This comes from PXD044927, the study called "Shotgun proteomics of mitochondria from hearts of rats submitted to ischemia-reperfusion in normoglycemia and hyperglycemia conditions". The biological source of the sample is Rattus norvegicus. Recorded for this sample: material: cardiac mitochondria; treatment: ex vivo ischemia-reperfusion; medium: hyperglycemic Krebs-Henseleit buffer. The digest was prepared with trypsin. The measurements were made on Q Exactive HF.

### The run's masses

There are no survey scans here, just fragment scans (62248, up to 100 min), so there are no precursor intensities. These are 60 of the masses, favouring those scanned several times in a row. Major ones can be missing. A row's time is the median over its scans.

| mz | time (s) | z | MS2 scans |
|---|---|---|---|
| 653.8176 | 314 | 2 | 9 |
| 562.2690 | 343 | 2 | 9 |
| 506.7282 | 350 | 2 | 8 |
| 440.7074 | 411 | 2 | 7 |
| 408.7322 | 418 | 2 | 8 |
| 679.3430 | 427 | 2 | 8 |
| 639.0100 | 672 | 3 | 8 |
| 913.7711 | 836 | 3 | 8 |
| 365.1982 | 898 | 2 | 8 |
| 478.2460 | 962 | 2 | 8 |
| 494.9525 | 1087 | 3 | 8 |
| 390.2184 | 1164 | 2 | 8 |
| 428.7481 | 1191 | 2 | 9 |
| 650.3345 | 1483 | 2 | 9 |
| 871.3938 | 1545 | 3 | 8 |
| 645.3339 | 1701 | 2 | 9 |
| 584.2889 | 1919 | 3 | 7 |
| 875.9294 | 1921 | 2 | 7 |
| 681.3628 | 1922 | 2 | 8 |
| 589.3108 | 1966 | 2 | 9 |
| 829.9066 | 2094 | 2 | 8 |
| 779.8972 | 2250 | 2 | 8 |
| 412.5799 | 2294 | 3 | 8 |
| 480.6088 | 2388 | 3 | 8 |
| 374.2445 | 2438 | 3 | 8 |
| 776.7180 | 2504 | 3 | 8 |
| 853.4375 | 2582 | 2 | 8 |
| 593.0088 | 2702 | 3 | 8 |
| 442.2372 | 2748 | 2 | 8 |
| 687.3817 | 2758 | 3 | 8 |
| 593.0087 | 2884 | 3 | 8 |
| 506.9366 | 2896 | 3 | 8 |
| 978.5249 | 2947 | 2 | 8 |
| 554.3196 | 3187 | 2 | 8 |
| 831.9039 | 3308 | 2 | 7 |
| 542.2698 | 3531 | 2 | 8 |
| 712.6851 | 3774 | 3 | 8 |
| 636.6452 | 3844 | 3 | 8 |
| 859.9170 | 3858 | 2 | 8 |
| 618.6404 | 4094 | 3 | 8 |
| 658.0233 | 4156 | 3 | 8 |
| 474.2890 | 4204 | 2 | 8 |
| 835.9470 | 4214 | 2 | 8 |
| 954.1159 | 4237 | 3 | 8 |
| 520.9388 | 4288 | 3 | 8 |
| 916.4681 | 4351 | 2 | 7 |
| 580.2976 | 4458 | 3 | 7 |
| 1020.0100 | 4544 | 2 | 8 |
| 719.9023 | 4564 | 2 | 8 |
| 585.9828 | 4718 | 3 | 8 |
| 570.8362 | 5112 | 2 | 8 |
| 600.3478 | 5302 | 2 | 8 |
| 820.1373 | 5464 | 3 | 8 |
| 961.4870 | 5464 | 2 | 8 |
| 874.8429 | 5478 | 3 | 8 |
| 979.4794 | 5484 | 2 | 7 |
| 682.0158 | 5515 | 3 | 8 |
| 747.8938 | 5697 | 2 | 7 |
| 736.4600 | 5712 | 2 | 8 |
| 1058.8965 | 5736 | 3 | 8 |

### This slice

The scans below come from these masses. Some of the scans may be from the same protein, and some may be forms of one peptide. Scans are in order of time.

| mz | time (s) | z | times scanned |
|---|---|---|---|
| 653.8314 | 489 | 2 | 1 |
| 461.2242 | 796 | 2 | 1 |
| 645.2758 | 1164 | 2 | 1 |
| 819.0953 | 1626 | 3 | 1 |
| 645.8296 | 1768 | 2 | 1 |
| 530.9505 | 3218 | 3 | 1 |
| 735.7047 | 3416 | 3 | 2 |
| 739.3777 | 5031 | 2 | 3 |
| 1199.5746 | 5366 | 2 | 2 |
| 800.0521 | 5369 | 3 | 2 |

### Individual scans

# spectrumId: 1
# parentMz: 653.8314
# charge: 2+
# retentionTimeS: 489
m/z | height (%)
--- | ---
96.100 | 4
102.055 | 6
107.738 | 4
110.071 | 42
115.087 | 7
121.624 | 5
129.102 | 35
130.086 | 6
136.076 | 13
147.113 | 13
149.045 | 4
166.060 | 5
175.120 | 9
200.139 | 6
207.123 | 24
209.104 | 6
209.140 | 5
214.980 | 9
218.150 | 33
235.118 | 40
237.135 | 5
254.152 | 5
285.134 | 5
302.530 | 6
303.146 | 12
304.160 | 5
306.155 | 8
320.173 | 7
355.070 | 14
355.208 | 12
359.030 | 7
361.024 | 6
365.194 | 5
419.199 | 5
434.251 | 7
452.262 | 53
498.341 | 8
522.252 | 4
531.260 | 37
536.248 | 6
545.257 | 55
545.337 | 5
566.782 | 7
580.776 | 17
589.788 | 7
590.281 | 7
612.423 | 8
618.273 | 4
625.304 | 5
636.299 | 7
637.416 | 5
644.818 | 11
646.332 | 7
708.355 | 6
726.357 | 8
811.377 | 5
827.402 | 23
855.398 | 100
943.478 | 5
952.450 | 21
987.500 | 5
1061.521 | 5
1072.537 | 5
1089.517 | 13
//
Possible sequences:
1. YRAYATEPHAK (0.99)
From: Troponin I, cardiac muscle (Tnni3, P23693)
Annotated peaks: 855.398 b7; 545.257 b9²⁺; 452.262 y4; 110.071 imm H; 235.118 PH internal; 129.102 y1-H2O; 218.150 y2; 207.123 PH-CO internal; 827.402 a7; 952.450 b8; 580.776 b10²⁺; 1089.517 b9; 147.113 y1; 136.076 imm Y; 355.208 y3; 303.146 b2-NH3; 644.818 parent-H2O²⁺; 306.155 PHA internal; 726.357 b6; 434.251 y4-H2O; 320.173 b2; 209.104 HA internal; 200.139 y2-H2O; 130.086 y1-NH3; 536.248 b9-H2O²⁺; 102.055 imm E; 625.304 b5; 1061.521 a9; 419.199 b7-H2O²⁺

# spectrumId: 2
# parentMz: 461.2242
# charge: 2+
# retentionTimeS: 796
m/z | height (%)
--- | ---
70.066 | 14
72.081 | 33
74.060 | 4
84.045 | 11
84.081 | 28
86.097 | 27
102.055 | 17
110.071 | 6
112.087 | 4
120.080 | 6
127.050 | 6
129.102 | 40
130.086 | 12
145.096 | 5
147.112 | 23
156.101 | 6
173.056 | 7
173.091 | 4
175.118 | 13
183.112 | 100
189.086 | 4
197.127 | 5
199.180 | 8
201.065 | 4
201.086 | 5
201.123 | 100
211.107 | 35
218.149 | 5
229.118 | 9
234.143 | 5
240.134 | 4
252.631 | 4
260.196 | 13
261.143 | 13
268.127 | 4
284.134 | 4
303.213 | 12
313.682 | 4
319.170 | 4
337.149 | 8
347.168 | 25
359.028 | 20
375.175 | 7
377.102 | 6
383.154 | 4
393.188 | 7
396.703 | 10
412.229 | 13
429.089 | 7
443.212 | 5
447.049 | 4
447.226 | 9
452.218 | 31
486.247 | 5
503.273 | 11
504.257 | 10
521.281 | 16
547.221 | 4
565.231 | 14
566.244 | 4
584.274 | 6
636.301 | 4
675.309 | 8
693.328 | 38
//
Possible sequences:
1. EVGDW(diox)RK (0.90)
From: Troponin I, cardiac muscle (Tnni3, P23693) (or a close relative)
Annotated peaks: 201.123 a2; 129.102 y1-H2O; 693.328 y5; 211.107 b2-H2O; 72.081 imm V; 452.218 parent-H2O²⁺; 84.081 imm K-NH3; 347.168 y5²⁺; 147.112 y1; 102.055 a1; 521.281 y3; 303.213 y2; 130.086 y1-NH3; 84.045 imm E-H2O; 503.273 y3-H2O; 396.703 y6²⁺; 504.257 y3-NH3; 229.118 b2; 173.056 GD internal; 375.175 W(diox)R internal; 112.087 imm R-NH3; 636.301 y4; 268.127 b3-H2O; 547.221 GDW(diox)R internal; 383.154 b4-H2O

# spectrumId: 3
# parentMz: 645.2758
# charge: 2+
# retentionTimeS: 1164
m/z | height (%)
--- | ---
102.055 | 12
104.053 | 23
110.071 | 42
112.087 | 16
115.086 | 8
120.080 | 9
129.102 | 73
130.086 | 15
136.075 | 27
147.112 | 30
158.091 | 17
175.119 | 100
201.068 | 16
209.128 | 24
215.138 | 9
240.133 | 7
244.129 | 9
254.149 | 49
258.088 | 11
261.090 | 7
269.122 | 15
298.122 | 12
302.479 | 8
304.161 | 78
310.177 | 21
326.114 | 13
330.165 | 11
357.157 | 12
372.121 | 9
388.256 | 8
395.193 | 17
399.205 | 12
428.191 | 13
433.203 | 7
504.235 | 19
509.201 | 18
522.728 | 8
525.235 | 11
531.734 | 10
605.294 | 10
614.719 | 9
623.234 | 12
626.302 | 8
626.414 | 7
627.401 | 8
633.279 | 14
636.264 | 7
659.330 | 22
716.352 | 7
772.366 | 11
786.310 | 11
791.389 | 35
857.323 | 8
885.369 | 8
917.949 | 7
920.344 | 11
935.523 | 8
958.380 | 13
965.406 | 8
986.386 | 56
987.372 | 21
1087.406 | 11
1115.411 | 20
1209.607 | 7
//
Possible sequences:
1. (pyro)-QEMEREAEER (0.99)
From: Troponin I, cardiac muscle (Tnni3, P23693)
Annotated peaks: 175.119 y1; 304.161 y2; 986.386 b8; 104.053 imm M; 1115.411 b9; 504.235 y4; 158.091 y1-NH3; 395.193 y6²⁺; 112.087 imm R-NH3; 633.279 y5; 102.055 imm E; 525.235 y8²⁺; 786.310 b6; 772.366 y6-NH3; 372.121 b3; 433.203 y3; 636.264 parent-H2O²⁺

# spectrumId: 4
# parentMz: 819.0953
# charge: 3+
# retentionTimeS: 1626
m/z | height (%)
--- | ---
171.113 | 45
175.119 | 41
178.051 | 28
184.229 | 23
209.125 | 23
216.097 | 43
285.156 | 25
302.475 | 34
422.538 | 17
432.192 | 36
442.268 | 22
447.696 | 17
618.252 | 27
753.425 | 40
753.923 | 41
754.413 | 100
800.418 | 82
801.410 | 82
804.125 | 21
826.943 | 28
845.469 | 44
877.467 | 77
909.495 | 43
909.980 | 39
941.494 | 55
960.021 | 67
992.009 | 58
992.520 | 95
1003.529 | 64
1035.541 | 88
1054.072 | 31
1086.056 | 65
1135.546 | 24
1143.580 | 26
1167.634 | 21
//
Possible sequences:
1. VANTSTQTM(ox)GPR(me2)PAAAATAATPAVR (0.35)
2. something else (0.65)
From: Polyadenylate-binding protein 1 (Pabpc1, Q9EPH8), if the peptide is right
Annotated peaks: 1035.541 y21²⁺; 877.467 y18²⁺; 960.021 y20-CH4SO²⁺; 1086.056 y22²⁺; 1003.529 y21-CH4SO²⁺; 992.009 y20²⁺; 941.494 y19²⁺; 171.113 b2; 845.469 y18-CH4SO²⁺; 909.495 y19-CH4SO²⁺; 753.923 y16²⁺ 13C; 175.119 y1; 753.425 y16²⁺; 826.943 y17²⁺; 285.156 b3; 442.268 y4; 1167.634 y13

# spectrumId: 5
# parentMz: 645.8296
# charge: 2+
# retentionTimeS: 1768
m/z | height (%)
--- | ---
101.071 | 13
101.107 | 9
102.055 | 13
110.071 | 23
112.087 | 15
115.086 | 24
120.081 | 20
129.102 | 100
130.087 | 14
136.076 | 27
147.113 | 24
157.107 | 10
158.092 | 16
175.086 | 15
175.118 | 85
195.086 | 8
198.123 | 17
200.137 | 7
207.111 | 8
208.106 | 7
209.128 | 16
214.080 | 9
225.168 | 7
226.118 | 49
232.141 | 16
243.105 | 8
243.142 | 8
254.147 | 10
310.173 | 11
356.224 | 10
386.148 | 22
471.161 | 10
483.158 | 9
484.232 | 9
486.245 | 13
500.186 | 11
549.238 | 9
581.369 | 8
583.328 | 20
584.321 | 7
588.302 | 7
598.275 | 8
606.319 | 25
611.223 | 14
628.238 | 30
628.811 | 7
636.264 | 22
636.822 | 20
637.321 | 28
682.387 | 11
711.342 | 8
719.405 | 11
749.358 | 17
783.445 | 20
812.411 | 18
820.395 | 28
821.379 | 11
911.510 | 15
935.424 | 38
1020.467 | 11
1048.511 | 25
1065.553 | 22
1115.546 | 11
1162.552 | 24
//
Possible sequences:
1. KNIDALSGMEGR (0.99)
From: Troponin I, cardiac muscle (Tnni3, P23693)
Annotated peaks: 175.118 y1; 226.118 b2-NH3; 935.424 y9; 820.395 y8; 637.321 parent-NH3²⁺; 1048.511 y10; 1162.552 y11; 636.822 parent-H2O²⁺; 749.358 y7; 232.141 y2; 158.092 y1-NH3; 112.087 imm R-NH3; 102.055 imm E; 157.107 y1-H2O; 356.224 b3; 101.107 a1; 549.238 y5; 243.142 b2

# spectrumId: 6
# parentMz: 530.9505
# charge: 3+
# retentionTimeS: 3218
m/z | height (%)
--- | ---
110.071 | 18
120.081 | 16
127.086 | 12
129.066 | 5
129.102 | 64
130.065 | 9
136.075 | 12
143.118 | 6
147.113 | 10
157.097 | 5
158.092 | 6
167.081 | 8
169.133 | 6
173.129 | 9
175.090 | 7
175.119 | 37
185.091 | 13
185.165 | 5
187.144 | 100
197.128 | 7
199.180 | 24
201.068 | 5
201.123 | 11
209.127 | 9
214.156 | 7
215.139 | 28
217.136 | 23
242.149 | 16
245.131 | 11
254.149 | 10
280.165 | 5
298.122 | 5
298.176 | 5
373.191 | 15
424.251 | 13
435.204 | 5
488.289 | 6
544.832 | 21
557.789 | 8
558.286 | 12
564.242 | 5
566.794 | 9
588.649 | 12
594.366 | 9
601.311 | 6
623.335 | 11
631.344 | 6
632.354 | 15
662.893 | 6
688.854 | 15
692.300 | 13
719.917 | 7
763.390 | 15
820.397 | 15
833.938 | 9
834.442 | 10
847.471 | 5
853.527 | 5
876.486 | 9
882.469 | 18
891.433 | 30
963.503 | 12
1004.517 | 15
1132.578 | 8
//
Possible sequences:
1. TLMLQIAKQEMER (0.99)
From: Troponin I, cardiac muscle (Tnni3, P23693)
Annotated peaks: 187.144 a2; 175.119 y1; 891.433 y7; 215.139 b2; 688.854 y11²⁺; 820.397 y6; 1004.517 y8; 373.191 MLQ internal; 692.300 y5; 623.335 y10²⁺; 566.794 y9²⁺; 557.789 y9-H2O²⁺; 1132.578 y9; 197.128 b2-H2O; 158.092 y1-NH3; 435.204 y3; 564.242 y4

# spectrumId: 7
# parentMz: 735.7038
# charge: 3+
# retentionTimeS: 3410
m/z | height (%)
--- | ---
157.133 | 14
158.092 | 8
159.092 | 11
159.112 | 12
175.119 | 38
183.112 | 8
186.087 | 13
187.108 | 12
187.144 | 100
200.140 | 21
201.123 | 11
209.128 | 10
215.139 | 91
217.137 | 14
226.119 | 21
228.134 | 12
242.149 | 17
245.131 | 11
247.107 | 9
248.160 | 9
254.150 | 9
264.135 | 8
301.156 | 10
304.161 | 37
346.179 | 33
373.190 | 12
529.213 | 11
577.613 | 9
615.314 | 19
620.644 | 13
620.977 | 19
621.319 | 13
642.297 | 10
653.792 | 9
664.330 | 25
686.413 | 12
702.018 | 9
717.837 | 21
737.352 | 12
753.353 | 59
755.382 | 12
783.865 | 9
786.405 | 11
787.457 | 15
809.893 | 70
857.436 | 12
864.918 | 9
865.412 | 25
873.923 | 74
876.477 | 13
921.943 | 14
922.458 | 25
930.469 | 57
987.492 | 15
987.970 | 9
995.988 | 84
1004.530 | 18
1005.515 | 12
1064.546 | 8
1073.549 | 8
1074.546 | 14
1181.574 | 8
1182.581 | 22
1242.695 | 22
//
Compared with scan 6, this peptide measures about 614.26 Da heavier. Shared peaks include that scan's b2 and y1. Moved by the same mass, divided by the ion's charge: scan 6's y9²⁺ to 873.923 (y14²⁺ here), y10²⁺ to 930.469 (y15²⁺ here), y11²⁺ to 995.988 (y16²⁺ here).
Possible sequences:
1. TLMLQIAKQEMEREAEER (0.99)
From: Troponin I, cardiac muscle (Tnni3, P23693)
Annotated peaks: 187.144 a2; 215.139 b2; 995.988 y16²⁺; 873.923 y14²⁺; 809.893 y13²⁺; 753.353 y12²⁺; 930.469 y15²⁺; 175.119 y1; 304.161 y2; 346.179 b3; 664.330 y16³⁺; 865.412 y14-NH3²⁺; 717.837 y11²⁺; 200.140 AK internal; 620.977 y15³⁺ 13C; 242.149 LQ internal; 217.137 LM-CO internal; 620.644 y15³⁺; 373.190 MLQ internal; 245.131 LM internal; 864.918 y14-H2O²⁺; 653.792 y10²⁺; 702.018 y17³⁺; 158.092 y1-NH3

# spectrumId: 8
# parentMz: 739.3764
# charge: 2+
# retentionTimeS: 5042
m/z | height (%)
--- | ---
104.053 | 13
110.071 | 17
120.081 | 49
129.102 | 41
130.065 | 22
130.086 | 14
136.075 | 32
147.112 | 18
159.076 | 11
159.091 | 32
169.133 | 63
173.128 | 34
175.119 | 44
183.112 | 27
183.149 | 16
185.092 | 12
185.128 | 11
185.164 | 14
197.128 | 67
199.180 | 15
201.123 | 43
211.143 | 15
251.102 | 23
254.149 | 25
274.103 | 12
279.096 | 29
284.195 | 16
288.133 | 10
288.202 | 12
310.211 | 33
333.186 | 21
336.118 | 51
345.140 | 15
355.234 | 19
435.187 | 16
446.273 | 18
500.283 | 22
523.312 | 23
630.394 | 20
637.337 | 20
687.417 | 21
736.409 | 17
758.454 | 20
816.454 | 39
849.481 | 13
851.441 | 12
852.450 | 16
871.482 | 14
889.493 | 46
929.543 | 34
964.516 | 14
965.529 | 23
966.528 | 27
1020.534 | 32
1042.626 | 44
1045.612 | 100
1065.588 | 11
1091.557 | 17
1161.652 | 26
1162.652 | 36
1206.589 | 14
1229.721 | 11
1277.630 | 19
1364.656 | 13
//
Possible sequences:
1. ISADAMMQALLGTR (0.99)
From: Troponin I, cardiac muscle (Tnni3, P23693)
Annotated peaks: 889.493 y8; 175.119 y1; 201.123 b2; 173.128 a2; 1020.534 y9; 183.112 b2-H2O; 254.149 b3-H2O; 333.186 y3; 758.454 y7; 630.394 y6; 355.234 ALLG internal; 1277.630 y12; 446.273 y4; 1091.557 y10; 284.195 LLG internal; 345.140 SADA internal; 871.482 y8-H2O; 1206.589 y11; 104.053 imm M; 1364.656 y13; 274.103 SAD internal
Another precursor seems to contribute: DYGVLLESAGIALR, charge 2, m/z 738.91; its peaks: 279.096 b2; 288.202 y2; 336.118 b3; 435.187 b4; 687.417 y7; 816.454 y8; 929.543 y9; 1042.626 y10

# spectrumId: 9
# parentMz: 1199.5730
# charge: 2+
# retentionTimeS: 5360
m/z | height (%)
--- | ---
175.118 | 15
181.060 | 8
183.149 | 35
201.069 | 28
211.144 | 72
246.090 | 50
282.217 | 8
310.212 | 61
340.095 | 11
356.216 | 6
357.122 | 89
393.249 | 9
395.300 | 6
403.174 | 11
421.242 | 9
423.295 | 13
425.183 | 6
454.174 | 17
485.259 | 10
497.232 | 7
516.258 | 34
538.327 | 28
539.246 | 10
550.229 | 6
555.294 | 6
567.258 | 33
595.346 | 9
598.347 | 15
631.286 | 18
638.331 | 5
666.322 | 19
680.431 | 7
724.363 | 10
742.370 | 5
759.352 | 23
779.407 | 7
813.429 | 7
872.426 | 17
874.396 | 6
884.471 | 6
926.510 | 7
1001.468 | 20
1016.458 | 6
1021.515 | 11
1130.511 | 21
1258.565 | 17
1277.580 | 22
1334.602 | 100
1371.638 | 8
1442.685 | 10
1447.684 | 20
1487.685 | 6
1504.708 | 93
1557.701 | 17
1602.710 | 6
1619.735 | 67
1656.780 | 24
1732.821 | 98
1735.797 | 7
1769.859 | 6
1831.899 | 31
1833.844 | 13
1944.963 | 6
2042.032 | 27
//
Possible sequences:
1. C(nem)QPLVLDGLGFEELQDLC(nem)R (0.99)
From: Troponin I, cardiac muscle (Tnni3, P23693)
Annotated peaks: 1334.602 y10; 1732.821 y14; 1504.708 y12; 357.122 b2; 211.144 PL internal; 1619.735 y13; 310.212 PLV internal; 183.149 PL-CO internal; 516.258 y3; 567.258 b4; 1831.899 y15; 201.069 a1; 2042.032 y17; 1277.580 y9; 1130.511 y8; 1447.684 y11; 1001.468 y7; 666.322 b5; 631.286 y4; 454.174 b3; 872.426 y6; 175.118 y1; 423.295 PLVL internal; 340.095 b2-NH3; 1021.515 y17²⁺; 403.174 y2; 595.346 PLVLDG internal; 779.407 b6; 1602.710 y13-NH3; 550.229 b4-NH3; 1944.963 y16; 1487.685 y12-NH3; 638.331 a5

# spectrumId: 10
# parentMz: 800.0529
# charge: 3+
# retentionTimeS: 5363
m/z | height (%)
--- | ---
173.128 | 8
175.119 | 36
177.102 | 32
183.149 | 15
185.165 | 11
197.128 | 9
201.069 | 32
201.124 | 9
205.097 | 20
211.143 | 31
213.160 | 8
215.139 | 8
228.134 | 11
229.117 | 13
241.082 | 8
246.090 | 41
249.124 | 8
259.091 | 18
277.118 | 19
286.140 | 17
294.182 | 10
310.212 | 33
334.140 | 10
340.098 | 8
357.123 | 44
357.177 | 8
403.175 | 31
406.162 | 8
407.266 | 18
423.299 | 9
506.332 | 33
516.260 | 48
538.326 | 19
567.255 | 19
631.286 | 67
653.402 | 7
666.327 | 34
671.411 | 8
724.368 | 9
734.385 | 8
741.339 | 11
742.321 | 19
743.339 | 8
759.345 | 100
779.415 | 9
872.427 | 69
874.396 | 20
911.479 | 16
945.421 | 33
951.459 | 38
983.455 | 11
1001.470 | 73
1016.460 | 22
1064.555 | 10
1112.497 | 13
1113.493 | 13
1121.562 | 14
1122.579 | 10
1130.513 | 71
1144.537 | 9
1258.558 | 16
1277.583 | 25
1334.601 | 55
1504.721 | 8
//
Same neutral mass as scan 9, at another charge and at about the same time. Recurring here: that scan's y3, y4, y6, y7, y8, y9, y10 and y12.
Possible sequences:
1. C(nem)QPLVLDGLGFEELQDLC(nem)R (0.99)
From: Troponin I, cardiac muscle (Tnni3, P23693)
Annotated peaks: 759.345 y5; 1001.470 y7; 1130.513 y8; 872.427 y6; 631.286 y4; 1334.601 y10; 516.260 y3; 357.123 b2; 951.459 b8; 175.119 y1; 666.327 b5; 310.212 PLV internal; 201.069 a1; 177.102 GF-CO internal; 211.143 PL internal; 403.175 y2; 1277.583 y9; 205.097 GF internal; 277.118 FE internal; 538.326 PLVLD internal; 742.321 y5-NH3; 567.255 b4; 259.091 EE internal; 286.140 LDG internal; 183.149 PL-CO internal; 1121.562 b10; 1113.493 y8-NH3; 229.117 LD internal; 1112.497 y8-H2O; 983.455 y7-H2O; 228.134 GLG internal; 741.339 y5-H2O; 185.165 LV-CO internal; 334.140 GFE internal; 779.415 b6; 201.124 LD-CO internal; 423.299 PLVL internal; 249.124 FE-CO internal; 340.098 b2-NH3; 406.162 FEE internal; 357.177 LQD internal; 213.160 LV internal; 241.082 EE-H2O internal; 1504.721 y12

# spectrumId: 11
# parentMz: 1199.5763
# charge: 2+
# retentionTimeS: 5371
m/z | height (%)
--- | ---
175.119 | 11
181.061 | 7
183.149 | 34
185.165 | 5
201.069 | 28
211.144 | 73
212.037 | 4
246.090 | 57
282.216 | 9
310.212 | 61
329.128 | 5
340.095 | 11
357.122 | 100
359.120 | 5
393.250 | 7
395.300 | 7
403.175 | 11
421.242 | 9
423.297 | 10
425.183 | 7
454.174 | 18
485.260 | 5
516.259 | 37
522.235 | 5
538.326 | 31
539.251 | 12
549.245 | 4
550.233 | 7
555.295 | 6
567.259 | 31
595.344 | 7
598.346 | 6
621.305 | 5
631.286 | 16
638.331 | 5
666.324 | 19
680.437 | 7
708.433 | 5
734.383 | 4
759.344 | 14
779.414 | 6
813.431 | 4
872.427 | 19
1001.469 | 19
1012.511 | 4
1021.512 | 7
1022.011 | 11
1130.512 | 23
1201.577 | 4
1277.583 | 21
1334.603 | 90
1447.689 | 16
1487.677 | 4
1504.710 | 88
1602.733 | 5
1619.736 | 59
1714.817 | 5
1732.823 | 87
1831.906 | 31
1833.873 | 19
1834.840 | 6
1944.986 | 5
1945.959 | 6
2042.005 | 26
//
Same neutral mass as scan 10, in a different charge state and at about the same time. Shared peaks include that scan's y4, y5, y6, y7, y8, y9, y10 and y12.
Possible sequences:
1. C(nem)QPLVLDGLGFEELQDLC(nem)R (0.99)
From: Troponin I, cardiac muscle (Tnni3, P23693)
Annotated peaks: 357.122 b2; 1334.603 y10; 1504.710 y12; 1732.823 y14; 211.144 PL internal; 310.212 PLV internal; 1619.736 y13; 516.259 y3; 183.149 PL-CO internal; 567.259 b4; 538.326 PLVLD internal; 201.069 a1; 1130.512 y8; 1277.583 y9; 666.324 b5; 1001.469 y7; 872.427 y6; 454.174 b3; 631.286 y4; 1447.689 y11; 759.344 y5; 175.119 y1; 340.095 b2-NH3; 403.175 y2; 1022.011 y17²⁺ 13C; 423.297 PLVL internal; 595.344 PLVLDG internal; 1021.512 y17²⁺; 550.233 b4-NH3; 779.414 b6; 1944.986 y16; 638.331 a5; 1714.817 y14-H2O; 329.128 a2; 549.245 b4-H2O; 1012.511 y17-H2O²⁺; 1487.677 y12-NH3

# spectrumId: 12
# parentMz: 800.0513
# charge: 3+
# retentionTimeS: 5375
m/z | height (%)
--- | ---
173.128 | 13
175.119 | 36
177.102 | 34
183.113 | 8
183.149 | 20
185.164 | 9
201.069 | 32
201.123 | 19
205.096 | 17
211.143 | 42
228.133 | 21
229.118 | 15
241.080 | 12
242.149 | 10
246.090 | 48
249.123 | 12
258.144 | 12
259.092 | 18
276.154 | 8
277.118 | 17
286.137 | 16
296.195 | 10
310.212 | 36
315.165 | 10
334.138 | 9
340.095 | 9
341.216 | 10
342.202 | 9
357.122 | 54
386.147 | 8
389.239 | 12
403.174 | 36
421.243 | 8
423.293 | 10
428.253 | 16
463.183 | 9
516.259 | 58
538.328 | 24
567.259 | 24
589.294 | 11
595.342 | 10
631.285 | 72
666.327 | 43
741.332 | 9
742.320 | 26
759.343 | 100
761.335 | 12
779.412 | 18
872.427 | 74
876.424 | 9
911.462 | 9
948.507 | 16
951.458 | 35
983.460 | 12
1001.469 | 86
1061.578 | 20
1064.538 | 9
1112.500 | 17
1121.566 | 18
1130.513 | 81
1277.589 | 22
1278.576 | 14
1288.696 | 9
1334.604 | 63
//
Same neutral mass as scan 9, in a different charge state and at about the same time. The peaks in common include scan 9's y2, y3, y4, y6, y7, y8, y9 and y10.
Possible sequences:
1. C(nem)QPLVLDGLGFEELQDLC(nem)R (0.99)
From: Troponin I, cardiac muscle (Tnni3, P23693)
Annotated peaks: 759.343 y5; 1001.469 y7; 1130.513 y8; 872.427 y6; 631.285 y4; 1334.604 y10; 516.259 y3; 357.122 b2; 666.327 b5; 211.143 PL internal; 403.174 y2; 175.119 y1; 310.212 PLV internal; 951.458 b8; 177.102 GF-CO internal; 201.069 a1; 742.320 y5-NH3; 567.259 b4; 1277.589 y9; 228.133 GLG internal; 183.149 PL-CO internal; 201.123 LD-CO internal; 1121.566 b10; 779.412 b6; 259.092 EE internal; 205.096 GF internal; 277.118 FE internal; 1112.500 y8-H2O; 286.137 LDG internal; 229.118 LD internal; 983.460 y7-H2O; 249.123 FE-CO internal; 241.080 EE-H2O internal; 242.149 LQ internal; 423.293 PLVL internal; 595.342 PLVLDG internal; 741.332 y5-H2O; 876.424 b7-H2O; 334.138 GFE internal; 340.095 b2-NH3; 1064.538 b9; 463.183 GFEE internal; 386.147 y2-NH3

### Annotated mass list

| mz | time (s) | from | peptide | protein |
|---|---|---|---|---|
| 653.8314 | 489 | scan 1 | YRAYATEPHAK | Tnni3 |
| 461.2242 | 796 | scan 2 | EVGDW(diox)RK | Tnni3 (or a close relative) |
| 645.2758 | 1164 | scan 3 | (pyro)-QEMEREAEER | Tnni3 |
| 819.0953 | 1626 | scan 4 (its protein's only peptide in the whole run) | VANTSTQTM(ox)GPR(me2)PAAAATAATPAVR (only a guess) | Pabpc1, if the peptide is right (rests on one peptide) |
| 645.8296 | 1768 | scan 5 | KNIDALSGMEGR | Tnni3 |
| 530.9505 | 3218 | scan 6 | TLMLQIAKQEMER | Tnni3 |
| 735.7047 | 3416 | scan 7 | TLMLQIAKQEMEREAEER | Tnni3 |
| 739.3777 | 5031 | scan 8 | ISADAMMQALLGTR | Tnni3 |
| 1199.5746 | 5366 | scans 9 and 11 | C(nem)QPLVLDGLGFEELQDLC(nem)R | Tnni3 |
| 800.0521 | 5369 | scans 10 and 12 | C(nem)QPLVLDGLGFEELQDLC(nem)R | Tnni3 |

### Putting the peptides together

- Scans 1, 2, 3, 5, 6, 7, 8, 9, 10, 11 and 12: 8 peptides of Troponin I, cardiac muscle (Tnni3, P23693). These scans cover residues 27-37, 52-69, 81-99, 150-163 and 188-205 of its 211 residues. 1 of the peptides could also come from a close relative.